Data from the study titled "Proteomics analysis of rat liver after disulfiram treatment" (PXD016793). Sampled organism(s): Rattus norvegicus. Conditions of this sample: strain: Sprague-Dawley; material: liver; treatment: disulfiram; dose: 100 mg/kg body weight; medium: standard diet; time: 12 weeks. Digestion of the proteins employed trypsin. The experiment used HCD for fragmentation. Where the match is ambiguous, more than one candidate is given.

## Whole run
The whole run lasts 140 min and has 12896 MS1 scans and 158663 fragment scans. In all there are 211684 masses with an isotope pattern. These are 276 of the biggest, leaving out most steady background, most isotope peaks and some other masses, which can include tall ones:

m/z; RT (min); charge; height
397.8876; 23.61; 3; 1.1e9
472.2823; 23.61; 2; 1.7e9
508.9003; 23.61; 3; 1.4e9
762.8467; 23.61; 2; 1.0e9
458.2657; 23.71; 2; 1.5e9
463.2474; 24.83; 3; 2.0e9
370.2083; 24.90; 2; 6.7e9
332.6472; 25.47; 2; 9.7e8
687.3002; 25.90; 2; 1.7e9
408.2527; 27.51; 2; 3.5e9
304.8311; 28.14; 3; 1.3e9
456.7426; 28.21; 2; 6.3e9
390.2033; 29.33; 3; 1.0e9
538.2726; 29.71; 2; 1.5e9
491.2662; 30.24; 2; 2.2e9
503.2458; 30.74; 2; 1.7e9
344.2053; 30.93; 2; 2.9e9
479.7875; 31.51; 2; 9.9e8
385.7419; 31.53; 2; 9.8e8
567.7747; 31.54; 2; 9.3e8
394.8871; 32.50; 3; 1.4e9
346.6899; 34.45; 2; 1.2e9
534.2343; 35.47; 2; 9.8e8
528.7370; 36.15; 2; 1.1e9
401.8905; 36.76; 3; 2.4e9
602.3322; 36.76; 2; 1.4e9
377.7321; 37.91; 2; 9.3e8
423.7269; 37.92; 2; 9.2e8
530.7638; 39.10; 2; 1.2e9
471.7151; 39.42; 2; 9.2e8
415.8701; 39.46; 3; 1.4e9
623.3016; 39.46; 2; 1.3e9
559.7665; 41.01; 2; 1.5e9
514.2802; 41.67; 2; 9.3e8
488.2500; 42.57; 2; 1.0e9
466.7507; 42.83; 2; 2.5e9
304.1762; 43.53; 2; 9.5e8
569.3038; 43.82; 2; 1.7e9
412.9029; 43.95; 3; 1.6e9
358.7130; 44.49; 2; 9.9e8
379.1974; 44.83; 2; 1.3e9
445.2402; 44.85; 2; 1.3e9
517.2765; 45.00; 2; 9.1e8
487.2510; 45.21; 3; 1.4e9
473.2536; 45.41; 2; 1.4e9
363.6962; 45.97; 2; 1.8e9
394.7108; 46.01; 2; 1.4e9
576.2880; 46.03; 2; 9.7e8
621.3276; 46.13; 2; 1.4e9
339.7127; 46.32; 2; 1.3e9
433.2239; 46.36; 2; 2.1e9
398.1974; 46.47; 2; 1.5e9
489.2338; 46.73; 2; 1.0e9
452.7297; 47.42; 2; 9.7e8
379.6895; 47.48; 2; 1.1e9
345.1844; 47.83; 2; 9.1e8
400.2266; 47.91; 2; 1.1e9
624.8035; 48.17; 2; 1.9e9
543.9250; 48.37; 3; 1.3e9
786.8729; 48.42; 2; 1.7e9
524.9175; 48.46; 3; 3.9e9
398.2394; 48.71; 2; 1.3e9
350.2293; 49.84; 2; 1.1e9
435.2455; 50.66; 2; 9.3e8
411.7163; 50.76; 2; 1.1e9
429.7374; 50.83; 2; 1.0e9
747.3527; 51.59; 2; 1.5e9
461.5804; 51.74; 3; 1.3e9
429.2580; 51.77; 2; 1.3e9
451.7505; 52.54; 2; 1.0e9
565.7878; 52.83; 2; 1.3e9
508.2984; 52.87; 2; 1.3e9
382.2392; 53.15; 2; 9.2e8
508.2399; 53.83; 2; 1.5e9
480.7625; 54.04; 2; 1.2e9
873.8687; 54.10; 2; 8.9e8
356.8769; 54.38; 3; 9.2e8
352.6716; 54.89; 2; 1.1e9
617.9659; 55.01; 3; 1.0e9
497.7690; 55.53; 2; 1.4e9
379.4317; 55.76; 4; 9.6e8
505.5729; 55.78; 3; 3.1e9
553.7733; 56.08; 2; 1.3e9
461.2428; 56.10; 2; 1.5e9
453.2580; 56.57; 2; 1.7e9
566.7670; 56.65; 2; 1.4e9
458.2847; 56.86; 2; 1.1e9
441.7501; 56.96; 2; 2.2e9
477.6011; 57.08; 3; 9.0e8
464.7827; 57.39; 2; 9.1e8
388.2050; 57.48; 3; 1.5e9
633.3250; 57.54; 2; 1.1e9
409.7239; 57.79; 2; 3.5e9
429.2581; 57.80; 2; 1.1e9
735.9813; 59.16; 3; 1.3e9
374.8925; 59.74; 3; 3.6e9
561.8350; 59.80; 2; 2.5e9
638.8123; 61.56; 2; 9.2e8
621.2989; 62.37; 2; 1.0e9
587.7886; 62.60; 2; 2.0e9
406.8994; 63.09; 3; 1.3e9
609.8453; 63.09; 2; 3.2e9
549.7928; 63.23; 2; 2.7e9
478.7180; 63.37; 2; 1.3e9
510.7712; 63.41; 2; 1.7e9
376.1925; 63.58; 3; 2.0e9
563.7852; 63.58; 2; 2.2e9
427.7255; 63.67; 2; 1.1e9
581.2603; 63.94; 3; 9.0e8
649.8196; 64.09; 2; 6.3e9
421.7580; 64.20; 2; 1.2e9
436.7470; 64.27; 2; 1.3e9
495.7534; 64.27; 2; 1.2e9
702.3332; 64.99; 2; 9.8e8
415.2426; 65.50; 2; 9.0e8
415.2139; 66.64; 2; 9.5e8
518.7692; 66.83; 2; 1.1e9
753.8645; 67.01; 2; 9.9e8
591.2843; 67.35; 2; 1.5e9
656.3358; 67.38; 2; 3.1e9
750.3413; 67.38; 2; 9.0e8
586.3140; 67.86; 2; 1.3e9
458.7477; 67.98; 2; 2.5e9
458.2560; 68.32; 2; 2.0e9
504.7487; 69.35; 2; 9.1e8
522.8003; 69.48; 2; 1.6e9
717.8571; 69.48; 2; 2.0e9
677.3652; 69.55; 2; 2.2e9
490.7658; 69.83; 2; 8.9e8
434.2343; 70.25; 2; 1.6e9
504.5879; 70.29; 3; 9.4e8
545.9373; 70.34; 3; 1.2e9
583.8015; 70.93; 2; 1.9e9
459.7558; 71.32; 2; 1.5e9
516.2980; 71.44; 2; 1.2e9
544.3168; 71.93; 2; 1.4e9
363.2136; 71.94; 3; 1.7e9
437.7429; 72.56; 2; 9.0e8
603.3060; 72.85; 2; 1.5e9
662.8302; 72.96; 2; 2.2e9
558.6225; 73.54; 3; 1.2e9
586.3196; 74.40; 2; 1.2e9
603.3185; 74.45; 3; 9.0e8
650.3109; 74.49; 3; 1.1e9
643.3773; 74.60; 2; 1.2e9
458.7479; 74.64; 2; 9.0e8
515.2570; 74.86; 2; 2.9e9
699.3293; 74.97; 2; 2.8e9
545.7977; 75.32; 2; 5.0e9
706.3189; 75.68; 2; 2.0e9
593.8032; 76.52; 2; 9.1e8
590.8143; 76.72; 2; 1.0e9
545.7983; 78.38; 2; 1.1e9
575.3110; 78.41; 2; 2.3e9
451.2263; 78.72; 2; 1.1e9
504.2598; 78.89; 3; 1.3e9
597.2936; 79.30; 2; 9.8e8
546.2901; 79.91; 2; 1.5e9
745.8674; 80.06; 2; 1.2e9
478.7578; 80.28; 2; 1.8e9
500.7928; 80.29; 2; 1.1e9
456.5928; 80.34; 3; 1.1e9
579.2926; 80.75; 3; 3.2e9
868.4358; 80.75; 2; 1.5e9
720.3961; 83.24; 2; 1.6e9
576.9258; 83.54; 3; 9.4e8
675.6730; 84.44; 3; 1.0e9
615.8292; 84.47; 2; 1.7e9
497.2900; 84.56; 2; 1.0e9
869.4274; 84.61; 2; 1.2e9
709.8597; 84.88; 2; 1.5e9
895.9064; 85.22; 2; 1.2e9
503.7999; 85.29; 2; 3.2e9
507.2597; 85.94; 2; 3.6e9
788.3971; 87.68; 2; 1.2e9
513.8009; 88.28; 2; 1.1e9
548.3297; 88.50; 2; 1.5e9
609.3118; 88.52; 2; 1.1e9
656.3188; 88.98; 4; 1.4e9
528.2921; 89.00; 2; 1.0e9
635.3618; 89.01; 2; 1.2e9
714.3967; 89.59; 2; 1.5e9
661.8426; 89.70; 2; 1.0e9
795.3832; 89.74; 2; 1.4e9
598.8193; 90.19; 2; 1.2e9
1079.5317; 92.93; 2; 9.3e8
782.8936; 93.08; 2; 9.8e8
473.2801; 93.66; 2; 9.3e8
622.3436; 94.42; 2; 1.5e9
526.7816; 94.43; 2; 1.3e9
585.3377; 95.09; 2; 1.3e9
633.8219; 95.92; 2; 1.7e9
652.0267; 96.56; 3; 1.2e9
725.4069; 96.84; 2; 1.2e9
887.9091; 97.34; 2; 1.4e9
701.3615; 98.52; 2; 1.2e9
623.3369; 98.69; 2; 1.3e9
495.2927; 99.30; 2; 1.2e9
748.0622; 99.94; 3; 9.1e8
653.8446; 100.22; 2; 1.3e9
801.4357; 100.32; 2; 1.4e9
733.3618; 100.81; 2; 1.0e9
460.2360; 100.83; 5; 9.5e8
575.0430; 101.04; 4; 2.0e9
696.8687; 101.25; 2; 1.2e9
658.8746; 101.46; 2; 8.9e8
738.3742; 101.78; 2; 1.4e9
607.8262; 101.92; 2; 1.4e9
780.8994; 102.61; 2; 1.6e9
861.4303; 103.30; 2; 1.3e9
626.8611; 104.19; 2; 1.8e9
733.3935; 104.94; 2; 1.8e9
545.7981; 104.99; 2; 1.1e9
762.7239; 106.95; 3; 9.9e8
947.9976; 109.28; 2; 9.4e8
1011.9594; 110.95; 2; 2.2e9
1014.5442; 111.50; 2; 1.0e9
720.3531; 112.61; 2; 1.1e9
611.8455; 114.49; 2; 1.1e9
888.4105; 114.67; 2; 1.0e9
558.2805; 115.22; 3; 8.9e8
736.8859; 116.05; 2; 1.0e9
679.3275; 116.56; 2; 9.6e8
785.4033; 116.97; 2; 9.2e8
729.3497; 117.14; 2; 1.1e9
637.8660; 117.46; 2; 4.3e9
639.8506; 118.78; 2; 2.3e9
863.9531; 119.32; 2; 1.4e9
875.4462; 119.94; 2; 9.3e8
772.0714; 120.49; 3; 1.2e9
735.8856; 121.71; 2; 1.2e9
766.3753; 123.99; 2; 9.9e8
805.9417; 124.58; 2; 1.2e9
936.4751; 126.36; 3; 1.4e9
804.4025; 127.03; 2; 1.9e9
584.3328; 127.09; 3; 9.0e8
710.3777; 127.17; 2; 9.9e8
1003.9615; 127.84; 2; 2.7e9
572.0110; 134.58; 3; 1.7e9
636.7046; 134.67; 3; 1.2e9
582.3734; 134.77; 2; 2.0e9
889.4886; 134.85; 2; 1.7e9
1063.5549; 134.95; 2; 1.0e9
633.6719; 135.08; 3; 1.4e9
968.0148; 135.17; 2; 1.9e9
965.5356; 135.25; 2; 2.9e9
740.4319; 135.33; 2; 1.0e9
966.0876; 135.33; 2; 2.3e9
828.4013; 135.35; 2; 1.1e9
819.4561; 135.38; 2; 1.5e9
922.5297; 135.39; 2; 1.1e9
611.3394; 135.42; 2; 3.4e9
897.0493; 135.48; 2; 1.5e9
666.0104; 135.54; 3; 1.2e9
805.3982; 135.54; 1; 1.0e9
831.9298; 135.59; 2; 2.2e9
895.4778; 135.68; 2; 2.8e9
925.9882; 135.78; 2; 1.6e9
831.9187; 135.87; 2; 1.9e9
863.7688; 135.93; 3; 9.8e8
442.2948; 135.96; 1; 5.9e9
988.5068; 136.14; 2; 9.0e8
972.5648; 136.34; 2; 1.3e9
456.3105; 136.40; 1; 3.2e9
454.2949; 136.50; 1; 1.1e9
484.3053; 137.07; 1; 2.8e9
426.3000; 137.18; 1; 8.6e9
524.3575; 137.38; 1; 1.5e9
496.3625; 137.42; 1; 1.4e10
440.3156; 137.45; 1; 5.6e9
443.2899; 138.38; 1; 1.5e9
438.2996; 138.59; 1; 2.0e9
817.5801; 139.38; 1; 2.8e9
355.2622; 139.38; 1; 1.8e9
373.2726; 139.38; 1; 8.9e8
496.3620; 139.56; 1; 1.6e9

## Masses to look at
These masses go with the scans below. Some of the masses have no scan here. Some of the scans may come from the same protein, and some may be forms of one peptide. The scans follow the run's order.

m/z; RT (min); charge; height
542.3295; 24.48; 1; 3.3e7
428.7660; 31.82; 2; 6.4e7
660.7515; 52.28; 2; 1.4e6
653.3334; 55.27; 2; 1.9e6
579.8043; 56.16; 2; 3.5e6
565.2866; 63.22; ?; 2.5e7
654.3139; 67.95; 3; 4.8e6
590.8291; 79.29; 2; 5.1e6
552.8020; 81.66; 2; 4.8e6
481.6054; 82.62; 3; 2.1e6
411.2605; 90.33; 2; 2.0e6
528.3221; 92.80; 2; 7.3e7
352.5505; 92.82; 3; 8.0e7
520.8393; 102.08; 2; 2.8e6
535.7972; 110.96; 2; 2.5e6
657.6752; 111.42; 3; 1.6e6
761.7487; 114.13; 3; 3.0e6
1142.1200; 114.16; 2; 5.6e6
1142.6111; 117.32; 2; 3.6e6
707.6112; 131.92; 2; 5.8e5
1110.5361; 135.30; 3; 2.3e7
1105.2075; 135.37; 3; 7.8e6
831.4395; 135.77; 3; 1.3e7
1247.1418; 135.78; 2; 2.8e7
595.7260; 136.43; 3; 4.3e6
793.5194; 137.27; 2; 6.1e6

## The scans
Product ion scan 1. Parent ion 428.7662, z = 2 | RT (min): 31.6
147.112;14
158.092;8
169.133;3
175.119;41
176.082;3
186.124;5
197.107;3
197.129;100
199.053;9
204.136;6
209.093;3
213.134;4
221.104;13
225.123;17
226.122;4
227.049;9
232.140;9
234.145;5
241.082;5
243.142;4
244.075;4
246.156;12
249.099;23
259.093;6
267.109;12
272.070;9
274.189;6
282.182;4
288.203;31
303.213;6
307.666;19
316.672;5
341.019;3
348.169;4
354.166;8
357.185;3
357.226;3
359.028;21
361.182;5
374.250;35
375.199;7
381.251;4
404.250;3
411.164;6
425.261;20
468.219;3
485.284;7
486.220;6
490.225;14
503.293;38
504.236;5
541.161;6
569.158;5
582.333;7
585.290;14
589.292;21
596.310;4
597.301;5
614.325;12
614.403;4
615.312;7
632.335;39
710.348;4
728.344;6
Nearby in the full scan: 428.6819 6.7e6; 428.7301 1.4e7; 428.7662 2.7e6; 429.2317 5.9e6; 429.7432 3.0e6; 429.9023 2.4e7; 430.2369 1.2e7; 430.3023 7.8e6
Likeliest peptide: no peptide assigned

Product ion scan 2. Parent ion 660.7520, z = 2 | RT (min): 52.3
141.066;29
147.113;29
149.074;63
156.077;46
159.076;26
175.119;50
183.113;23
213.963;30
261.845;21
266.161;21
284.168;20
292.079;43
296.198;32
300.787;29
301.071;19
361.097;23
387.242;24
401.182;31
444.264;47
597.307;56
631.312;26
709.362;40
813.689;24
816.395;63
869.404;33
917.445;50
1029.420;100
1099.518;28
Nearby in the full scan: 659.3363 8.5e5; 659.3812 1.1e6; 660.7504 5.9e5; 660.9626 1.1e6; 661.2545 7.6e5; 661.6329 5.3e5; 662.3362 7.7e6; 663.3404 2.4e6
Likeliest peptide: MC(+57.02)C(+57.02)C(+57.02)SYNIGR
Confidence: very likely
From: Fibrillin-1 (Fbn1, A6HPX0)
Fragment matches:
m/z 175.119: y1+
m/z 709.362: y6+
m/z 869.404: y7+
m/z 1029.420: y8+
m/z 292.079: b2+

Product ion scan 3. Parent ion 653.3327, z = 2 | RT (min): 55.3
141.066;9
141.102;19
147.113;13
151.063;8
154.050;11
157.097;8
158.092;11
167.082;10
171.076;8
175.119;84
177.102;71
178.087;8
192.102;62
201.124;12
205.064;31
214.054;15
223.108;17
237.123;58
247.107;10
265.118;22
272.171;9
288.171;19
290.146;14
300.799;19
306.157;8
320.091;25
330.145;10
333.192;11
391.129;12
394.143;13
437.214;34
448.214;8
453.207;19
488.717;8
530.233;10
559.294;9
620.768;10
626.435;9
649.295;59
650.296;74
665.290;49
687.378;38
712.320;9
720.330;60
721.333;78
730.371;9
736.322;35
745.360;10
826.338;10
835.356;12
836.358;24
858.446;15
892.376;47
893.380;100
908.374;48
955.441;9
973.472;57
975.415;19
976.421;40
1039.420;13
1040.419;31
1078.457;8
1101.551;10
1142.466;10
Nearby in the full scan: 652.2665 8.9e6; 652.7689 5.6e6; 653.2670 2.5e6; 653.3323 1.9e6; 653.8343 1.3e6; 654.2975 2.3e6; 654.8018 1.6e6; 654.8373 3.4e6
Likeliest peptide: unidentified
A peptide near this m/z would explain some peaks: YTM(+15.99)GDAPDFDR, charge 2, m/z 652.27; its peaks: y1+ 175.119, b2+ 265.118, y2+ 290.146, y3+ 437.214, y5+ 649.295, y6+ 720.330, y7+ 835.356, y8+ 892.376, y9+ 1039.420

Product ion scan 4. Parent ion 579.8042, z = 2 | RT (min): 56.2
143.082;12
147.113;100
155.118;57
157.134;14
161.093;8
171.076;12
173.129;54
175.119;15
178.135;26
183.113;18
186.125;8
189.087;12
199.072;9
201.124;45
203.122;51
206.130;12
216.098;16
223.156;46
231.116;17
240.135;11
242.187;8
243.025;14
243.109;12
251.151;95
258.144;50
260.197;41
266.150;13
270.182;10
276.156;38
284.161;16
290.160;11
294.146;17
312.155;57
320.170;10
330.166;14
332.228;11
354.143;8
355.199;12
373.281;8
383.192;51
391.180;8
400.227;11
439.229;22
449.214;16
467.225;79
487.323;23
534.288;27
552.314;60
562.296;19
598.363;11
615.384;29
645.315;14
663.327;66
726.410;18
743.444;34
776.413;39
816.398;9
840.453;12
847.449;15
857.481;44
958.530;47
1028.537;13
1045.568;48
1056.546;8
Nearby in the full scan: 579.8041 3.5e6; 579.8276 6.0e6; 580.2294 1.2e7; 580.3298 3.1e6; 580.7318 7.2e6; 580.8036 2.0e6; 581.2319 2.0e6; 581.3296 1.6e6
Likeliest peptide: (-17.03)-QSLAIESDGKK
Confidence: near certain
From: Phosphatidylcholine transfer protein (Pctp, P53809)
Fragment matches:
m/z 147.113: y1+
m/z 332.228: y3+
m/z 534.288: y5+
m/z 663.327: y6+
m/z 776.413: y7+
m/z 847.449: y8+
m/z 199.072: b2+
m/z 312.155: b3+
m/z 383.192: b4+
m/z 645.315: y6-H2O+
m/z 294.146: b3-H2O+
m/z 171.076: a2+
m/z 284.161: a3+
m/z 355.199: a4+
m/z 330.166: internal-IES
Further peaks fit a co-eluting peptide: LSTNQQNILK, charge 2, m/z 579.83; its peaks: b2+ 201.124, y2+ 260.197, y3+ 373.281, y4+ 487.323, y5+ 615.384, y6+ 743.444, y7+ 857.481, y8+ 958.530, y9+ 1045.568

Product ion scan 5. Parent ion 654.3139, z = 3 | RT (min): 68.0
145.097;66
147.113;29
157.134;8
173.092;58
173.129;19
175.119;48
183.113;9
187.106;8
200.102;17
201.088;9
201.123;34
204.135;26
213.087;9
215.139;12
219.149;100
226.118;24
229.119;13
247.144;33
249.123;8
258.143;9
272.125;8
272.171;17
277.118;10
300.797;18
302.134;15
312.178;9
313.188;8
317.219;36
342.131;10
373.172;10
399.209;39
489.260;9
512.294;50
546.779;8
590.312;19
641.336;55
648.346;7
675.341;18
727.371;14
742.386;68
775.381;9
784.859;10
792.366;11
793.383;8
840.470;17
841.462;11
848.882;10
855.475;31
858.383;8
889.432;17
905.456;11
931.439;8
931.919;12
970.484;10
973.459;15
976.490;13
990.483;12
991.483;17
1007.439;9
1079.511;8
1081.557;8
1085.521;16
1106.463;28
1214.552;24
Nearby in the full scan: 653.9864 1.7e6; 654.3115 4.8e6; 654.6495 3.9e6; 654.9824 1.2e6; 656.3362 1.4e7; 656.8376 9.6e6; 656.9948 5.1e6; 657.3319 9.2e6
Likeliest peptide: VFEENKEDDLTELSHR
Confidence: near certain
From: Diaphanous-related formin 2 (Diaph2, A0A8I5ZUN2)
Fragment matches:
m/z 175.119: y1+
m/z 312.178: y2+
m/z 399.209: y3+
m/z 512.294: y4+
m/z 641.336: y5+
m/z 742.386: y6+
m/z 855.475: y7+
m/z 970.484: y8+
m/z 1085.521: y9+
m/z 1214.552: y10+
m/z 793.383: y13++
m/z 931.439: y15++
m/z 247.144: b2+
m/z 1106.463: b9+
m/z 784.859: y13-NH3++
m/z 848.882: y14-H2O++
m/z 219.149: a2+
m/z 173.129: internal-LS-CO
m/z 183.113: internal-LS-H2O
m/z 201.123: internal-LS
m/z 215.139: internal-LT
m/z 229.119: internal-DL
m/z 249.123: internal-FE-CO
m/z 258.143: internal-KE
m/z 277.118: internal-FE
m/z 373.172: internal-KED

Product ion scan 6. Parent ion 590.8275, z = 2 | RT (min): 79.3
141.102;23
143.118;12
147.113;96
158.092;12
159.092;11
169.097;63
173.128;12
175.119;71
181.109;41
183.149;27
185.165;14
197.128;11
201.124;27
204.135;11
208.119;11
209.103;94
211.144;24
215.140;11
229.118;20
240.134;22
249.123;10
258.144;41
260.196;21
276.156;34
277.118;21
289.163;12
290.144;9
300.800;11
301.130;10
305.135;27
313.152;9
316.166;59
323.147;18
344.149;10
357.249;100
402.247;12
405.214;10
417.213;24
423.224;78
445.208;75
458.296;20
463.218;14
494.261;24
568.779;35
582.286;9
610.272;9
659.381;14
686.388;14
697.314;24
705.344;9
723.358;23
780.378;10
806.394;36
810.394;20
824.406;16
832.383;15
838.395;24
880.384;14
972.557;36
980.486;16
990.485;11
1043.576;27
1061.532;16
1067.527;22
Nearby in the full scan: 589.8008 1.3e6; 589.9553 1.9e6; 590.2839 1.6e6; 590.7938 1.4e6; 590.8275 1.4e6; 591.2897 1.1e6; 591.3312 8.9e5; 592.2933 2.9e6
Likeliest peptide: HANWTLTPLK
Confidence: near certain
From: Serum paraoxonase/arylesterase 1 (Pon1, P55159)
Fragment matches:
m/z 147.113: y1+
m/z 260.196: y2+
m/z 357.249: y3+
m/z 458.296: y4+
m/z 972.557: y8+
m/z 1043.576: y9+
m/z 209.103: b2+
m/z 323.147: b3+
m/z 610.272: b5+
m/z 723.358: b6+
m/z 824.406: b7+
m/z 305.135: b3-H2O+
m/z 705.344: b6-H2O+
m/z 806.394: b7-H2O+
m/z 181.109: a2+
m/z 159.092: imm(W)

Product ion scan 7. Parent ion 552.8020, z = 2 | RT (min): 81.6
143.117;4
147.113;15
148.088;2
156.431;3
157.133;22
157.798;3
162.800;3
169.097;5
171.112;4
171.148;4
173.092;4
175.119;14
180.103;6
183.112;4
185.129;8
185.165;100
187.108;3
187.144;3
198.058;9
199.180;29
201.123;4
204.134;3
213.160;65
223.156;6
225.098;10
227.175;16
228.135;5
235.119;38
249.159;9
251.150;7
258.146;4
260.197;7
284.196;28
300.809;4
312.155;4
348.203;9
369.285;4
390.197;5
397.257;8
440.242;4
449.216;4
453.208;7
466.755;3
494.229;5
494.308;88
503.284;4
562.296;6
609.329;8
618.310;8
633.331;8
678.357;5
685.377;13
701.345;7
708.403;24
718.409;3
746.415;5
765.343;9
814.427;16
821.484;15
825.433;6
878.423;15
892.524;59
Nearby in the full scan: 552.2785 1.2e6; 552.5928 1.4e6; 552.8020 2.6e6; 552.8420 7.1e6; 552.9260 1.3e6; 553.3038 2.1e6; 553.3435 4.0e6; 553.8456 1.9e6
Likeliest peptide: ILLM(+15.99)DLNEK
Confidence: very likely
From: Serum paraoxonase/arylesterase 1 (Pon1, P55159)
Fragment matches:
m/z 147.113: y1+
m/z 390.197: y3+
m/z 503.284: y4+
m/z 618.310: y5+
m/z 765.343: y6+
m/z 878.423: y7+
m/z 227.175: b2+
m/z 258.146: y2-H2O+
m/z 701.345: y6-CH4SO+
m/z 814.427: y7-CH4SO+
m/z 199.180: a2+
Further peaks fit a co-eluting peptide: LVAIVDPHIK, charge 2, m/z 552.84; its peaks: b2+ 213.160, y2+ 260.197, b3+ 284.196, y3+ 397.257, y4+ 494.308, y5+ 609.329, y6+ 708.403, y7+ 821.484, y8+ 892.524

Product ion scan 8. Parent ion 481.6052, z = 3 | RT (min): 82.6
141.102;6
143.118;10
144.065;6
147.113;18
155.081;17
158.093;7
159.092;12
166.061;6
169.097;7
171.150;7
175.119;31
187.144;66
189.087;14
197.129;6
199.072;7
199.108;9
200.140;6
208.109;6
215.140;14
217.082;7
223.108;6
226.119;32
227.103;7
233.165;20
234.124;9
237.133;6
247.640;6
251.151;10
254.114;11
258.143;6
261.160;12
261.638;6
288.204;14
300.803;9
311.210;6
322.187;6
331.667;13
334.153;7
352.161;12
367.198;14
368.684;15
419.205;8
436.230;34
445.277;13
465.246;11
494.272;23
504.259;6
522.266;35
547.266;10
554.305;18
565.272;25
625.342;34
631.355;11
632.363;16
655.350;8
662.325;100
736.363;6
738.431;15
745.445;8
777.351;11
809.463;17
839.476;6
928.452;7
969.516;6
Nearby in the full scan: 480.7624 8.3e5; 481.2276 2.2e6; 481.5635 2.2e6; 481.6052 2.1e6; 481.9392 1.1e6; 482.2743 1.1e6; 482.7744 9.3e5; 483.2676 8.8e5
Likeliest peptide: TLFLEALKENHK
Confidence: very likely
From: Diaphanous-related formin 2 (Diaph2, A0A8I5ZUN2)
Fragment matches:
m/z 147.113: y1+
m/z 655.350: y5+
m/z 839.476: y7+
m/z 215.140: b2+
m/z 197.129: b2-H2O+
m/z 187.144: a2+

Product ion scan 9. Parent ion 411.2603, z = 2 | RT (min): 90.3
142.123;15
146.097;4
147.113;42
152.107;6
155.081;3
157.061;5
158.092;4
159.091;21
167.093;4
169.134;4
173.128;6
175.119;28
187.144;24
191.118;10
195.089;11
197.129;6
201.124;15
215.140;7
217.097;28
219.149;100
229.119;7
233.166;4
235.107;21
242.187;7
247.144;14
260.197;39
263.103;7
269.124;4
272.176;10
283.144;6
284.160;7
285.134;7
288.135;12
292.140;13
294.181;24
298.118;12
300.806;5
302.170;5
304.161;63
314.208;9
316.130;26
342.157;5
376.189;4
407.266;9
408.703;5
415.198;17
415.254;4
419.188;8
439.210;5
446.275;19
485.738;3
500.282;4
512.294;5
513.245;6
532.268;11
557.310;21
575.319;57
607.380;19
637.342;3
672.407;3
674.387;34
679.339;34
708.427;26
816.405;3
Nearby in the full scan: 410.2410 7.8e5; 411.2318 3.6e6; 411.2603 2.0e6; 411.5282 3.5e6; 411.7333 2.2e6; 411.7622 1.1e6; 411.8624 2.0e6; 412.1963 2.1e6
Likeliest peptide: LTSILFK
Confidence: near certain
From: Diaphanous-related formin 2 (Diaph2, A0A8I5ZUN2)
Fragment matches:
m/z 147.113: y1+
m/z 294.181: y2+
m/z 407.266: y3+
m/z 607.380: y5+
m/z 708.427: y6+
m/z 215.140: b2+
m/z 302.170: b3+
m/z 415.254: b4+
m/z 197.129: b2-H2O+
m/z 284.160: b3-H2O+
m/z 187.144: a2+

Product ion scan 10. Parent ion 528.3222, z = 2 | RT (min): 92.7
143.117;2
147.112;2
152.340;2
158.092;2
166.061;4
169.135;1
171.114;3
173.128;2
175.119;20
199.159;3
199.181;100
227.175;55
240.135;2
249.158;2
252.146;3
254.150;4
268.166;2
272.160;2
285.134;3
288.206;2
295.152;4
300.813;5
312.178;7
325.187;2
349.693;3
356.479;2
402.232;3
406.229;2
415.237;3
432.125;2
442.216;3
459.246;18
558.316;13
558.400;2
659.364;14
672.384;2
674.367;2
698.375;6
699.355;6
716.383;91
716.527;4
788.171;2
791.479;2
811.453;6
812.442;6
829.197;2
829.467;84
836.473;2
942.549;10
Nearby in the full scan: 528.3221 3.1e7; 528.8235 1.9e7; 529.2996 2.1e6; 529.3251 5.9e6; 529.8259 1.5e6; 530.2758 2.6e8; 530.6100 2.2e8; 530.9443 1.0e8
Likeliest peptide: LLIGTVFHR
Confidence: near certain
From: Serum paraoxonase/arylesterase 1 (Pon1, P55159)
Fragment matches:
m/z 175.119: y1+
m/z 312.178: y2+
m/z 459.246: y3+
m/z 558.316: y4+
m/z 659.364: y5+
m/z 716.383: y6+
m/z 829.467: y7+
m/z 415.237: y7++
m/z 942.549: y8+
m/z 227.175: b2+
m/z 158.092: y1-NH3+
m/z 295.152: y2-NH3+
m/z 442.216: y3-NH3+
m/z 698.375: y6-H2O+
m/z 699.355: y6-NH3+
m/z 349.693: y6-H2O++
m/z 811.453: y7-H2O+
m/z 812.442: y7-NH3+
m/z 406.229: y7-H2O++
m/z 199.181: a2+
m/z 143.117: internal-IG-CO
m/z 171.114: internal-IG
m/z 254.150: internal-IGT-H2O
m/z 272.160: internal-IGT
m/z 285.134: internal-FH

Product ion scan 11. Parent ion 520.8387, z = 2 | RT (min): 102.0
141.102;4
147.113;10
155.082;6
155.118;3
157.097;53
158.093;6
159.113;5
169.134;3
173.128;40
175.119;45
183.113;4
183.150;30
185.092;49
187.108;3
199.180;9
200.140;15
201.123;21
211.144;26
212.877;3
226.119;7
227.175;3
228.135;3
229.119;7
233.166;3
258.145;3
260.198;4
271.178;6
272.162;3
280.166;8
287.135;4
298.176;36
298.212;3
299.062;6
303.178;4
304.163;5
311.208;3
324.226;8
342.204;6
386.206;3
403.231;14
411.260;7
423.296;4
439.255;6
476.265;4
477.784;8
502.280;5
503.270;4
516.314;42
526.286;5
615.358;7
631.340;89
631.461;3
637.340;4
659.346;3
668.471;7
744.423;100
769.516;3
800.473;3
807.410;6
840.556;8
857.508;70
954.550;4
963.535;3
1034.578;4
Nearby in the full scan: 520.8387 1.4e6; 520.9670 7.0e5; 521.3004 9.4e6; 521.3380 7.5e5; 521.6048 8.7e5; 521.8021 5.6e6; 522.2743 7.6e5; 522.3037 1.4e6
Likeliest peptide: SLATPIIVVK
Confidence: very likely
From: Villin-like (Vill, D3Z8F1)
Fragment matches:
m/z 147.113: y1+
m/z 668.471: y6+
m/z 769.516: y7+
m/z 840.556: y8+
m/z 201.123: b2+
m/z 272.162: b3+
m/z 183.113: b2-H2O+
m/z 173.128: a2+
Further peaks fit a co-eluting peptide: SPLLDIVER, charge 2, m/z 521.30; its peaks: y1+ 175.119, b2+ 185.092, b3+ 298.176, y2+ 304.163, y3+ 403.231, b4+ 411.260, y4+ 516.314, b5+ 526.286, y5+ 631.340, y6+ 744.423, y7+ 857.508

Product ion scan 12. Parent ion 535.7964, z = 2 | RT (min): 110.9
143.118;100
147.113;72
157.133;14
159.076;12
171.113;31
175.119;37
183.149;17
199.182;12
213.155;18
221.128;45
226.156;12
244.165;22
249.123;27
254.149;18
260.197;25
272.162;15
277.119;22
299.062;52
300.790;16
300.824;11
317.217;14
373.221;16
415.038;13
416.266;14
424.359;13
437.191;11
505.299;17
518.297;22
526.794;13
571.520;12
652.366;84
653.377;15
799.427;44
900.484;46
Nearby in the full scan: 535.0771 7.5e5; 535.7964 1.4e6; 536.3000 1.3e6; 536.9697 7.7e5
Likeliest peptide: GLTFFSTGLK
Confidence: near certain
From: Serum paraoxonase/arylesterase 1 (Pon1, P55159)
Fragment matches:
m/z 147.113: y1+
m/z 260.197: y2+
m/z 317.217: y3+
m/z 505.299: y5+
m/z 652.366: y6+
m/z 799.427: y7+
m/z 900.484: y8+
m/z 171.113: b2+
m/z 272.162: b3+
m/z 254.149: b3-H2O+
m/z 143.118: a2+
m/z 244.165: a3+
m/z 526.794: precursor-H2O++
m/z 159.076: internal-TG
m/z 221.128: internal-TF-CO
m/z 249.123: internal-TF

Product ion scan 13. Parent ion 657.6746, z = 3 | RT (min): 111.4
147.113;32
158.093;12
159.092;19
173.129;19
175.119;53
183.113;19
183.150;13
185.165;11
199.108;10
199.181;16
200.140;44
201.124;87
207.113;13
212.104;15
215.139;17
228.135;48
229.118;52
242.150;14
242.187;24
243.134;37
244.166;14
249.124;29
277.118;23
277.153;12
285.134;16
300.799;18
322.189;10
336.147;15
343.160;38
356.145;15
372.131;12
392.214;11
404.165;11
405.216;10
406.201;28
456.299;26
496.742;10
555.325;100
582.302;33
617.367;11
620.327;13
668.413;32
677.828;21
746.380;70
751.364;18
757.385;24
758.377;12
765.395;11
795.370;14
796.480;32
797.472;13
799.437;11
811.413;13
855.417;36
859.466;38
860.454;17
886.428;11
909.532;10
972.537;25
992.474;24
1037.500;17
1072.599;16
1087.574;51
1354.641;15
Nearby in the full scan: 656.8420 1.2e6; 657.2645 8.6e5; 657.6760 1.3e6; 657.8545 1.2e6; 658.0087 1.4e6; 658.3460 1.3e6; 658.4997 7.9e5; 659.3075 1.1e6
Likeliest peptide: DILKFPEELEHVESASK
Confidence: near certain
From: Diaphanous-related formin 2 (Diaph2, A0A8I5ZUN2)
Fragment matches:
m/z 147.113: y1+
m/z 392.214: y4+
m/z 620.327: y6+
m/z 757.385: y7+
m/z 886.428: y8+
m/z 1354.641: y12+
m/z 677.828: y12++
m/z 751.364: y13++
m/z 229.118: b2+
m/z 617.367: b5+
m/z 201.124: a2+

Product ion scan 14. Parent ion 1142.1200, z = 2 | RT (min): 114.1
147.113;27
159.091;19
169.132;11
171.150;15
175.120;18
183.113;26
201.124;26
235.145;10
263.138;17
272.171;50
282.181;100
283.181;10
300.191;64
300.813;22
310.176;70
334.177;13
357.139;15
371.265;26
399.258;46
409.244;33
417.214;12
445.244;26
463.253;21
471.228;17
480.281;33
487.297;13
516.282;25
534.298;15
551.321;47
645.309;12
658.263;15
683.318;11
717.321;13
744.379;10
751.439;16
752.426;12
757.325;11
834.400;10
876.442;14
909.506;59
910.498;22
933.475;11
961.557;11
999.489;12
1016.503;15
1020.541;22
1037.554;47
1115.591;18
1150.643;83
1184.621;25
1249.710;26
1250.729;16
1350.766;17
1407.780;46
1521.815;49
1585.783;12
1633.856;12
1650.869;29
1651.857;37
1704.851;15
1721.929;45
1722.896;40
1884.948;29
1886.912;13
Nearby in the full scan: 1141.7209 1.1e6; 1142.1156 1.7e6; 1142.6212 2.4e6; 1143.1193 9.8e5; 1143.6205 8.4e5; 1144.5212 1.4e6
Likeliest peptide: VTVVYAENGTVLQGTTVAAVYK
Confidence: near certain
From: Serum paraoxonase/arylesterase 1 (Pon1, P55159)
Fragment matches:
m/z 147.113: y1+
m/z 310.176: y2+
m/z 409.244: y3+
m/z 480.281: y4+
m/z 551.321: y5+
m/z 751.439: y7+
m/z 909.506: y9+
m/z 1037.554: y10+
m/z 1150.643: y11+
m/z 1249.710: y12+
m/z 1350.766: y13+
m/z 1407.780: y14+
m/z 1521.815: y15+
m/z 1650.869: y16+
m/z 1721.929: y17+
m/z 1884.948: y18+
m/z 201.124: b2+
m/z 300.191: b3+
m/z 399.258: b4+
m/z 876.442: b8+
m/z 933.475: b9+
m/z 1633.856: b16+
m/z 463.253: y4-NH3+
m/z 534.298: y5-NH3+
m/z 1020.541: y10-NH3+
m/z 752.426: y15-H2O++
m/z 1704.851: y17-NH3+
m/z 183.113: b2-H2O+
m/z 282.181: b3-H2O+
m/z 744.379: b7-H2O+
m/z 1016.503: b10-H2O+
m/z 1115.591: b11-H2O+
m/z 371.265: a4+
m/z 235.145: internal-VY-CO
m/z 263.138: internal-VY
m/z 334.177: internal-VYA

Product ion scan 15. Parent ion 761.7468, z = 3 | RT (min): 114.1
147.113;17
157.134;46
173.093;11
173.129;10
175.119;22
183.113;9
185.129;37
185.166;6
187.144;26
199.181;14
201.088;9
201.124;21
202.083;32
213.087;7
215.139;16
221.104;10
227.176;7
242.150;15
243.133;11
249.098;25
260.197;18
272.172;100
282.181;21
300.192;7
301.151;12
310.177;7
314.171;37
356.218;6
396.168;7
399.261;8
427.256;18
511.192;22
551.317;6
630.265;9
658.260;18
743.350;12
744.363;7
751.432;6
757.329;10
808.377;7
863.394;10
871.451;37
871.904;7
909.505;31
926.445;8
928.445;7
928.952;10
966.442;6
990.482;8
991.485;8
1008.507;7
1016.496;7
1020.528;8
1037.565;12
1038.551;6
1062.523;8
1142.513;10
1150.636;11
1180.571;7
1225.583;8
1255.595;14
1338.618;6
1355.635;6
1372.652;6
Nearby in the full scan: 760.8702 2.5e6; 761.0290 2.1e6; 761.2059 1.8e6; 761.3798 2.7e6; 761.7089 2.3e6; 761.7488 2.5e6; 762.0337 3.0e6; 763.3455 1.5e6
The same neutral mass as scan 14, in a different charge state and at about the same time. Shared peaks include scan 14's b4+, y1+, y2+, y5+, y7+, y9+, y10+ and y11+.
Likeliest peptide: VTVVYAENGTVLQGTTVAAVYK
Confidence: very likely
From: Serum paraoxonase/arylesterase 1 (Pon1, P55159)
Fragment matches:
m/z 147.113: y1+
m/z 310.177: y2+
m/z 551.317: y5+
m/z 751.432: y7+
m/z 909.505: y9+
m/z 1037.565: y10+
m/z 1150.636: y11+
m/z 201.124: b2+
m/z 300.192: b3+
m/z 399.261: b4+
m/z 1020.528: y10-NH3+
m/z 183.113: b2-H2O+
m/z 282.181: b3-H2O+
m/z 1016.496: b10-H2O+
m/z 173.129: a2+
Further peaks fit a co-eluting peptide: AIELLQEFSDQHPENAAEIK, charge 3, m/z 761.38; its peaks: b2+ 185.129, y2+ 260.197, b3+ 314.171, b4+ 427.256, y8+ 871.451, y9+ 1008.507

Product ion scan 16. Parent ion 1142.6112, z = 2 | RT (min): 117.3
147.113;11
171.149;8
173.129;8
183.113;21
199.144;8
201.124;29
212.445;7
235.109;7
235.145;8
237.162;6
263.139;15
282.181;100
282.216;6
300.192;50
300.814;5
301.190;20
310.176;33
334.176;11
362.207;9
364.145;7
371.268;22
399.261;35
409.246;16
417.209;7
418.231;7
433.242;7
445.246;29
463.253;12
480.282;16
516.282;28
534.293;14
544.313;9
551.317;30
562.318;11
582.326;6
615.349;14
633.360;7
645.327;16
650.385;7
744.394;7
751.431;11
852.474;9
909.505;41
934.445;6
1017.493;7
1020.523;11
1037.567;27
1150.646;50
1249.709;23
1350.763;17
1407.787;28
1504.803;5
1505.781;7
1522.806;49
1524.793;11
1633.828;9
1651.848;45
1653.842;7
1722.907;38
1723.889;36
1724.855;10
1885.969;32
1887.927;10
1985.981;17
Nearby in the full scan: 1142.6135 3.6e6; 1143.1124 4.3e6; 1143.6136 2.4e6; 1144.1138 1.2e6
Relative to scan 14, this peptide measures about 0.98 Da heavier. The peaks in common include that scan's y5+, y7+, y9+, y10+, y11+, y12+, y13+ and y14+. Shifted by that mass: scan 14's b9+ to 934.445, y15+ to 1522.806, y16+ to 1651.848, y17+ to 1722.907, y18+ to 1885.969.
Likeliest peptide: VTVVYAEN(+0.98)GTVLQGTTVAAVYK
Confidence: near certain
From: Serum paraoxonase/arylesterase 1 (Pon1, P55159)
Fragment matches:
m/z 147.113: y1+
m/z 310.176: y2+
m/z 409.246: y3+
m/z 480.282: y4+
m/z 551.317: y5+
m/z 650.385: y6+
m/z 751.431: y7+
m/z 852.474: y8+
m/z 909.505: y9+
m/z 1037.567: y10+
m/z 1150.646: y11+
m/z 1249.709: y12+
m/z 1350.763: y13+
m/z 1407.787: y14+
m/z 1522.806: y15+
m/z 1651.848: y16+
m/z 1722.907: y17+
m/z 1885.969: y18+
m/z 201.124: b2+
m/z 300.192: b3+
m/z 399.261: b4+
m/z 562.318: b5+
m/z 633.360: b6+
m/z 934.445: b9+
m/z 463.253: y4-NH3+
m/z 534.293: y5-NH3+
m/z 1020.523: y10-NH3+
m/z 1504.803: y15-H2O+
m/z 1505.781: y15-NH3+
m/z 1633.828: y16-H2O+
m/z 183.113: b2-H2O+
m/z 282.181: b3-H2O+
m/z 544.313: b5-H2O+
m/z 615.349: b6-H2O+
m/z 744.394: b7-H2O+
m/z 1017.493: b10-H2O+
m/z 173.129: a2+
m/z 371.268: a4+
m/z 171.149: internal-VV-CO
m/z 199.144: internal-VV
m/z 235.109: internal-YA
m/z 235.145: internal-VY-CO
m/z 263.139: internal-VY
m/z 334.176: internal-VYA
m/z 362.207: internal-VVY
m/z 433.242: internal-VVYA

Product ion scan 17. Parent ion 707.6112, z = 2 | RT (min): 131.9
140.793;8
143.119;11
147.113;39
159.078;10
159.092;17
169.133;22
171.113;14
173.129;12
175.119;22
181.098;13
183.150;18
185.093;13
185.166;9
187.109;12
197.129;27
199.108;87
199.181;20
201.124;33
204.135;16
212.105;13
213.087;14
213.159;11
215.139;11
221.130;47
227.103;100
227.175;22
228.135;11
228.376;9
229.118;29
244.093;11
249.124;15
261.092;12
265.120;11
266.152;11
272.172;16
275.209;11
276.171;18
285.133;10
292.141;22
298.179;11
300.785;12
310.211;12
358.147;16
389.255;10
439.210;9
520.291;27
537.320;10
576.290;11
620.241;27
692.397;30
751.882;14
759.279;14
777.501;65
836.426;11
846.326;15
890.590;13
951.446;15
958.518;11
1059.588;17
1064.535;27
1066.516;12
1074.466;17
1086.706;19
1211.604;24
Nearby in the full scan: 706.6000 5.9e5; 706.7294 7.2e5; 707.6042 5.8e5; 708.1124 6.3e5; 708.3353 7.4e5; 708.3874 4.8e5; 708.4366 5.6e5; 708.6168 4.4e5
Likeliest peptide: unassigned

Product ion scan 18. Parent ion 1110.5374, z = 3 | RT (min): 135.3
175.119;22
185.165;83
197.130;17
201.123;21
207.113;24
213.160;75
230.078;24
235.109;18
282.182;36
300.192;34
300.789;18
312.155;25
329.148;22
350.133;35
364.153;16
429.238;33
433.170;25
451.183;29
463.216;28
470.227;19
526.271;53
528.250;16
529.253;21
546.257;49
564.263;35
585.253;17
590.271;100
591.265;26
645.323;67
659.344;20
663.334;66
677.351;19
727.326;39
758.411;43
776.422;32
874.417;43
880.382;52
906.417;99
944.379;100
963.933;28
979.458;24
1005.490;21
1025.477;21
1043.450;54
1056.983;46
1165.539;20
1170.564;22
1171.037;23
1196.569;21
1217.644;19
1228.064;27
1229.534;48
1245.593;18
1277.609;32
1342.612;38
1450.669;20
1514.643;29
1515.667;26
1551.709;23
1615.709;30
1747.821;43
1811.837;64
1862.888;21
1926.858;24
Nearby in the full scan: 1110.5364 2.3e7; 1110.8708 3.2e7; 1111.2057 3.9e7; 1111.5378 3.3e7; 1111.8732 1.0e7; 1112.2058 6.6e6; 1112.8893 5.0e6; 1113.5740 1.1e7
Likeliest peptide: VLSFDTLVDNISVDPVTGDLWVGC(+57.02)HPNGM(+15.99)R
Confidence: near certain
From: Serum paraoxonase/arylesterase 1 (Pon1, P55159)
Fragment matches:
m/z 175.119: y1+
m/z 590.271: y5+
m/z 727.326: y6+
m/z 944.379: y8+
m/z 1043.450: y9+
m/z 1229.534: y10+
m/z 1342.612: y11+
m/z 1514.643: y13+
m/z 1615.709: y14+
m/z 1811.837: y16+
m/z 906.417: y16++
m/z 1926.858: y17+
m/z 963.933: y17++
m/z 1056.983: y19++
m/z 1228.064: y22++
m/z 1277.609: y23++
m/z 213.160: b2+
m/z 300.192: b3+
m/z 663.334: b6+
m/z 776.422: b7+
m/z 1217.644: b11+
m/z 526.271: y5-CH4SO+
m/z 880.382: y8-CH4SO+
m/z 979.458: y9-CH4SO+
m/z 1165.539: y10-CH4SO+
m/z 1450.669: y13-CH4SO+
m/z 1551.709: y14-CH4SO+
m/z 874.417: y16-CH4SO++
m/z 1245.593: y23-CH4SO++
m/z 282.182: b3-H2O+
m/z 645.323: b6-H2O+
m/z 758.411: b7-H2O+
m/z 185.165: a2+
m/z 197.130: internal-PV
m/z 201.123: internal-LS
m/z 207.113: internal-SF-CO
m/z 230.078: internal-DN
m/z 235.109: internal-SF
m/z 312.155: internal-VDP
m/z 329.148: internal-VDN
m/z 350.133: internal-SFD
m/z 364.153: internal-FDT
m/z 429.238: internal-DTLV
m/z 451.183: internal-SFDT
m/z 463.216: internal-LSFD
m/z 470.227: internal-PVTGD

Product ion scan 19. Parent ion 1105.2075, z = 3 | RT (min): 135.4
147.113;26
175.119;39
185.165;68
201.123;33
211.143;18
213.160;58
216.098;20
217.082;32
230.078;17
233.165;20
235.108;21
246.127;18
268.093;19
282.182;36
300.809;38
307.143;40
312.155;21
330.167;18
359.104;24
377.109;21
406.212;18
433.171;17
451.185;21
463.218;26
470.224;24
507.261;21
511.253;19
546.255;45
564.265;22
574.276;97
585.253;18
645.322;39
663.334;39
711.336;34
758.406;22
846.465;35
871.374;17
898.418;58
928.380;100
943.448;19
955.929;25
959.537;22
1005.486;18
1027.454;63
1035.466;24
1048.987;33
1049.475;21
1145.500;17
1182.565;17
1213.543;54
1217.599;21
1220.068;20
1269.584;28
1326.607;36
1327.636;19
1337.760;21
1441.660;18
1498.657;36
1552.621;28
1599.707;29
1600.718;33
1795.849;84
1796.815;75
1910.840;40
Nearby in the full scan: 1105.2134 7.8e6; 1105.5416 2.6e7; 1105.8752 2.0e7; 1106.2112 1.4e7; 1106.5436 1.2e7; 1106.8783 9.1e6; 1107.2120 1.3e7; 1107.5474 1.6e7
Against scan 18, the neutral mass is about 15.99 Da lighter. Recurring here: that scan's b2+, b6+ and y1+. Shifted by that mass: scan 18's y5+ to 574.276, y6+ to 711.336, y8+ to 928.380, y9+ to 1027.454, y10+ to 1213.543.
Likeliest peptide: VLSFDTLVDNISVDPVTGDLWVGC(+57.02)HPNGMR
Confidence: near certain
From: Serum paraoxonase/arylesterase 1 (Pon1, P55159)
Fragment matches:
m/z 175.119: y1+
m/z 574.276: y5+
m/z 711.336: y6+
m/z 871.374: y7+
m/z 928.380: y8+
m/z 1027.454: y9+
m/z 1213.543: y10+
m/z 1326.607: y11+
m/z 1441.660: y12+
m/z 1498.657: y13+
m/z 1599.707: y14+
m/z 1795.849: y16+
m/z 898.418: y16++
m/z 1910.840: y17+
m/z 955.929: y17++
m/z 1005.486: y18++
m/z 1048.987: y19++
m/z 1220.068: y22++
m/z 1269.584: y23++
m/z 213.160: b2+
m/z 663.334: b6+
m/z 282.182: b3-H2O+
m/z 645.322: b6-H2O+
m/z 758.406: b7-H2O+
m/z 185.165: a2+
m/z 201.123: internal-LS
m/z 217.082: internal-DT
m/z 230.078: internal-DN
m/z 235.108: internal-SF
m/z 312.155: internal-VDP
m/z 330.167: internal-DTL
m/z 451.185: internal-SFDT
m/z 463.218: internal-LSFD
m/z 470.224: internal-PVTGD
m/z 1600.718: y14+ M+1

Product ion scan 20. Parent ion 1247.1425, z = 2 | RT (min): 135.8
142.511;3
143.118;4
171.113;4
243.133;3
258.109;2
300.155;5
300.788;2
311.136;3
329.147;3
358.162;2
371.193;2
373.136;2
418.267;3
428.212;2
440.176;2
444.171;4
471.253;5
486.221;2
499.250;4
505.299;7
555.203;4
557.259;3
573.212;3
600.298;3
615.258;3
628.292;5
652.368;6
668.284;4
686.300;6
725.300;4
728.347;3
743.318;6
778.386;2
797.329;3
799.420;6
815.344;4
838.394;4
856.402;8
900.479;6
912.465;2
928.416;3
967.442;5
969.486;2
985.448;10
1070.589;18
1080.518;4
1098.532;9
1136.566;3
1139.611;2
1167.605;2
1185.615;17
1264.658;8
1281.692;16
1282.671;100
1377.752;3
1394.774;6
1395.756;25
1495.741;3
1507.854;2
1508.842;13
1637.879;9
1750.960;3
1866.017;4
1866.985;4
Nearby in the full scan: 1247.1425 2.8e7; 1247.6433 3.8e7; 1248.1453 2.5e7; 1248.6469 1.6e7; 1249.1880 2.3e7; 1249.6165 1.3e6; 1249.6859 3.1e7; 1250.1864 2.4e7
Relative to scan 12, the neutral mass is about 1422.69 Da heavier. Shared peaks include that scan's b2+, y5+, y6+ and y8+.
Likeliest peptide: GIEAGAEDLEILPN(+0.98)GLTFFSTGLK
Confidence: near certain
From: Serum paraoxonase/arylesterase 1 (Pon1, P55159)
Fragment matches:
m/z 418.267: y4+
m/z 505.299: y5+
m/z 652.368: y6+
m/z 900.479: y8+
m/z 1070.589: y10+
m/z 1185.615: y11+
m/z 1282.671: y12+
m/z 1395.756: y13+
m/z 1508.842: y14+
m/z 1637.879: y15+
m/z 1750.960: y16+
m/z 171.113: b2+
m/z 300.155: b3+
m/z 371.193: b4+
m/z 428.212: b5+
m/z 499.250: b6+
m/z 628.292: b7+
m/z 743.318: b8+
m/z 856.402: b9+
m/z 985.448: b10+
m/z 1098.532: b11+
m/z 1167.605: y11-H2O+
m/z 1264.658: y12-H2O+
m/z 1377.752: y13-H2O+
m/z 725.300: b8-H2O+
m/z 838.394: b9-H2O+
m/z 967.442: b10-H2O+
m/z 1080.518: b11-H2O+
m/z 143.118: a2+
m/z 471.253: a6+
m/z 600.298: a7+
m/z 243.133: internal-IE
m/z 258.109: internal-EAG
m/z 329.147: internal-EAGA
m/z 358.162: internal-EDL
m/z 373.136: internal-GAED

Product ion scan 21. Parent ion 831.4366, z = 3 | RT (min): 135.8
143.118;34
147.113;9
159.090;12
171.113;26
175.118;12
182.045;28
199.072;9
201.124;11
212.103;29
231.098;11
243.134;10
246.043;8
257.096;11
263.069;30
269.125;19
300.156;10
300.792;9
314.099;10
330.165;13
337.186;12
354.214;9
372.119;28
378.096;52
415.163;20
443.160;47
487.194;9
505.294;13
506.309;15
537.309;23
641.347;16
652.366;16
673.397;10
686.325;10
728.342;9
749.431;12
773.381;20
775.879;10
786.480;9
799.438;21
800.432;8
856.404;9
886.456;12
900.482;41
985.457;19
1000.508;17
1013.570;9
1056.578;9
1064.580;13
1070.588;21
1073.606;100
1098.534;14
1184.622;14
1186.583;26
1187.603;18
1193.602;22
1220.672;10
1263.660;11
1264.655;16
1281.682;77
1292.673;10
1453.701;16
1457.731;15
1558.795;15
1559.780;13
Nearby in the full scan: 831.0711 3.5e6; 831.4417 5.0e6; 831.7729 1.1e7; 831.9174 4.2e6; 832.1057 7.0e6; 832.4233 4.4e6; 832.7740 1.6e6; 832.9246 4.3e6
Relative to scan 20, this peptide measures about 0.98 Da lighter. Recurring here: scan 20's b3+, b9+, b10+, b11+, y5+, y6+, y8+ and y10+. Shifted by that mass: that scan's y11+ to 1184.622, y12+ to 1281.682.
Likeliest peptide: GIEAGAEDLEILPNGLTFFSTGLK
Confidence: near certain
From: Serum paraoxonase/arylesterase 1 (Pon1, P55159)
Fragment matches:
m/z 147.113: y1+
m/z 505.294: y5+
m/z 652.366: y6+
m/z 799.438: y7+
m/z 900.482: y8+
m/z 1013.570: y9+
m/z 1070.588: y10+
m/z 1184.622: y11+
m/z 1281.682: y12+
m/z 641.347: y12++
m/z 171.113: b2+
m/z 300.156: b3+
m/z 856.404: b9+
m/z 985.457: b10+
m/z 1098.534: b11+
m/z 201.124: y4-NH3++
m/z 1263.660: y12-H2O+
m/z 1264.655: y12-NH3+
m/z 1193.602: b12-H2O+
m/z 143.118: a2+
m/z 269.125: internal-PNG

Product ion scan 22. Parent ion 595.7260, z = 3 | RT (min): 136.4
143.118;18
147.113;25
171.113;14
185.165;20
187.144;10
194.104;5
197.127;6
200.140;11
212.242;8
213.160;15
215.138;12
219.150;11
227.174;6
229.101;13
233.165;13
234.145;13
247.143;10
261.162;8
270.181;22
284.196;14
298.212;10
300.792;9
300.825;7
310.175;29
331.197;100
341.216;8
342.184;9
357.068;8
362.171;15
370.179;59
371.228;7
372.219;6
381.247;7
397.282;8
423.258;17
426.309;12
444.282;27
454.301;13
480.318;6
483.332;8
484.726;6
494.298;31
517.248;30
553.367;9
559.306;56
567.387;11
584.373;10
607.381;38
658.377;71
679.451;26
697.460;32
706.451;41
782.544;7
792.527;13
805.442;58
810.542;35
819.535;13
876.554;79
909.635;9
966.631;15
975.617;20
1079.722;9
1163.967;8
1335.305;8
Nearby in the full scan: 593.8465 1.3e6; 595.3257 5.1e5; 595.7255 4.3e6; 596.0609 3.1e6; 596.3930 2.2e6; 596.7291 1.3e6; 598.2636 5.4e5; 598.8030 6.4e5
Likeliest peptide: AKLLGLTLVGLVLALYK
Confidence: near certain
From: Serum paraoxonase/arylesterase 1 (Pon1, P55159)
Fragment matches:
m/z 147.113: y1+
m/z 310.175: y2+
m/z 423.258: y3+
m/z 494.298: y4+
m/z 607.381: y5+
m/z 706.451: y6+
m/z 819.535: y7+
m/z 876.554: y8+
m/z 975.617: y9+
m/z 200.140: b2+
m/z 426.309: b4+
m/z 483.332: b5+
m/z 697.460: b7+
m/z 810.542: b8+
m/z 966.631: b10+
m/z 1079.722: b11+
m/z 233.165: b5-H2O++
m/z 679.451: b7-H2O+
m/z 792.527: b8-H2O+
m/z 270.181: internal-LVG
m/z 284.196: internal-LLG
m/z 298.212: internal-LAL
m/z 371.228: internal-TLVG
m/z 397.282: internal-LLGL
Further peaks fit a co-eluting peptide: C(+57.02)LLFVDIPSK, charge 2, m/z 596.33; its peaks: y2+ 234.145, y3+ 331.197, y4+ 444.282, y5+ 559.306, y6+ 658.377, y7+ 805.442

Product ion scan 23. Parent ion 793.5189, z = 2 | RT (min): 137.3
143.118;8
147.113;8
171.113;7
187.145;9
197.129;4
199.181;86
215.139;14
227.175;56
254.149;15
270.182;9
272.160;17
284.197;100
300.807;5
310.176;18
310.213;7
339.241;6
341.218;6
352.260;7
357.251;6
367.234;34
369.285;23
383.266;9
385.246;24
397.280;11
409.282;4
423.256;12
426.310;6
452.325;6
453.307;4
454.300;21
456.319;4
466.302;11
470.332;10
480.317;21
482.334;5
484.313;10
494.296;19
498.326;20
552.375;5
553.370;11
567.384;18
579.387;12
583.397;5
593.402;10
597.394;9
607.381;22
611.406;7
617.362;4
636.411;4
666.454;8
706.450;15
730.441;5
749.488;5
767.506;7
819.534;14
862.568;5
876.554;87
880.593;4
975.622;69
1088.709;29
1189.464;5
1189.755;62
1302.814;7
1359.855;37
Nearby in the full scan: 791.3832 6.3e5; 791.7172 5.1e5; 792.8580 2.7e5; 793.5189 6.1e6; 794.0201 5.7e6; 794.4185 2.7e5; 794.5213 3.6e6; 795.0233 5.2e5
Relative to scan 22, this peptide measures about 199.13 Da lighter. Recurring here: scan 22's y2+, y3+, y4+, y5+, y6+, y7+, y8+ and y9+. Shifted by that mass: that scan's b4+ to 227.175 (b2+ here), b5+ to 284.197 (b3+ here), b7+ to 498.326 (b5+ here), b10+ to 767.506 (b8+ here), b11+ to 880.593 (b9+ here).
Likeliest peptide: LLGLTLVGLVLALYK
Confidence: near certain
From: Serum paraoxonase/arylesterase 1 (Pon1, P55159)
Fragment matches:
m/z 147.113: y1+
m/z 310.176: y2+
m/z 423.256: y3+
m/z 494.296: y4+
m/z 607.381: y5+
m/z 706.450: y6+
m/z 819.534: y7+
m/z 876.554: y8+
m/z 975.622: y9+
m/z 1088.709: y10+
m/z 1189.755: y11+
m/z 1359.855: y13+
m/z 227.175: b2+
m/z 284.197: b3+
m/z 397.280: b4+
m/z 498.326: b5+
m/z 767.506: b8+
m/z 880.593: b9+
m/z 480.317: b5-H2O+
m/z 593.402: b6-H2O+
m/z 749.488: b8-H2O+
m/z 862.568: b9-H2O+
m/z 199.181: a2+
m/z 369.285: a4+
m/z 470.332: a5+
m/z 143.118: internal-LG-CO
m/z 171.113: internal-LG
m/z 187.145: internal-LT-CO
m/z 197.129: internal-LT-H2O
m/z 215.139: internal-LT
m/z 254.149: internal-GLT-H2O
m/z 270.182: internal-LVG
m/z 272.160: internal-GLT
m/z 383.266: internal-LVGL
m/z 385.246: internal-LGLT

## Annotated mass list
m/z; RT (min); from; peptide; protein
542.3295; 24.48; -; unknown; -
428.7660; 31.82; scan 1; unknown; -
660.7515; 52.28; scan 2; MC(+57.02)C(+57.02)C(+57.02)SYNIGR; Fbn1
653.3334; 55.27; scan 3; unknown; -
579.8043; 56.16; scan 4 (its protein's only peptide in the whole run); (-17.03)-QSLAIESDGKK; Pctp (rests on one peptide)
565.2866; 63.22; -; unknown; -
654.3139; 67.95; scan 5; VFEENKEDDLTELSHR; Diaph2
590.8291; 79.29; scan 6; HANWTLTPLK; Pon1
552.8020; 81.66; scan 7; ILLM(+15.99)DLNEK; Pon1
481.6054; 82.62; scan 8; TLFLEALKENHK; Diaph2
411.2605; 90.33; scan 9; LTSILFK; Diaph2
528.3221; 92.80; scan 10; LLIGTVFHR; Pon1
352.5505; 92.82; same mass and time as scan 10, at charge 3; LLIGTVFHR; Pon1
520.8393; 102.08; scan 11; SLATPIIVVK; Vill
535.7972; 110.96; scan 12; GLTFFSTGLK; Pon1
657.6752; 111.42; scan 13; DILKFPEELEHVESASK; Diaph2
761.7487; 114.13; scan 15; VTVVYAENGTVLQGTTVAAVYK; Pon1
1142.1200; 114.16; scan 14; VTVVYAENGTVLQGTTVAAVYK; Pon1
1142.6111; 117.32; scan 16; VTVVYAEN(+0.98)GTVLQGTTVAAVYK; Pon1
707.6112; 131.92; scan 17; unknown; -
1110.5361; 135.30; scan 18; VLSFDTLVDNISVDPVTGDLWVGC(+57.02)HPNGM(+15.99)R; Pon1
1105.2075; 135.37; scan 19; VLSFDTLVDNISVDPVTGDLWVGC(+57.02)HPNGMR; Pon1
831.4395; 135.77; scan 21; GIEAGAEDLEILPNGLTFFSTGLK; Pon1
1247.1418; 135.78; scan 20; GIEAGAEDLEILPN(+0.98)GLTFFSTGLK; Pon1
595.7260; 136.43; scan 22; AKLLGLTLVGLVLALYK; Pon1
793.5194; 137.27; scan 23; LLGLTLVGLVLALYK; Pon1

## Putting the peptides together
- Scans 5, 8, 9 and 13: 4 peptides of Diaphanous-related formin 2 (Diaph2, A0A8I5ZUN2). These scans cover residues 388-403, 794-800, 890-906 and 1000-1011 of its 1101 residues.
- Scans 6, 7, 10, 12, 14, 15, 16, 18, 19, 20, 21, 22 and 23: 9 peptides of Serum paraoxonase/arylesterase 1 (Pon1, P55159). These scans cover residues 2-18, 47-70, 85-93, 251-290, 317-338 and 341-349 of its 355 residues.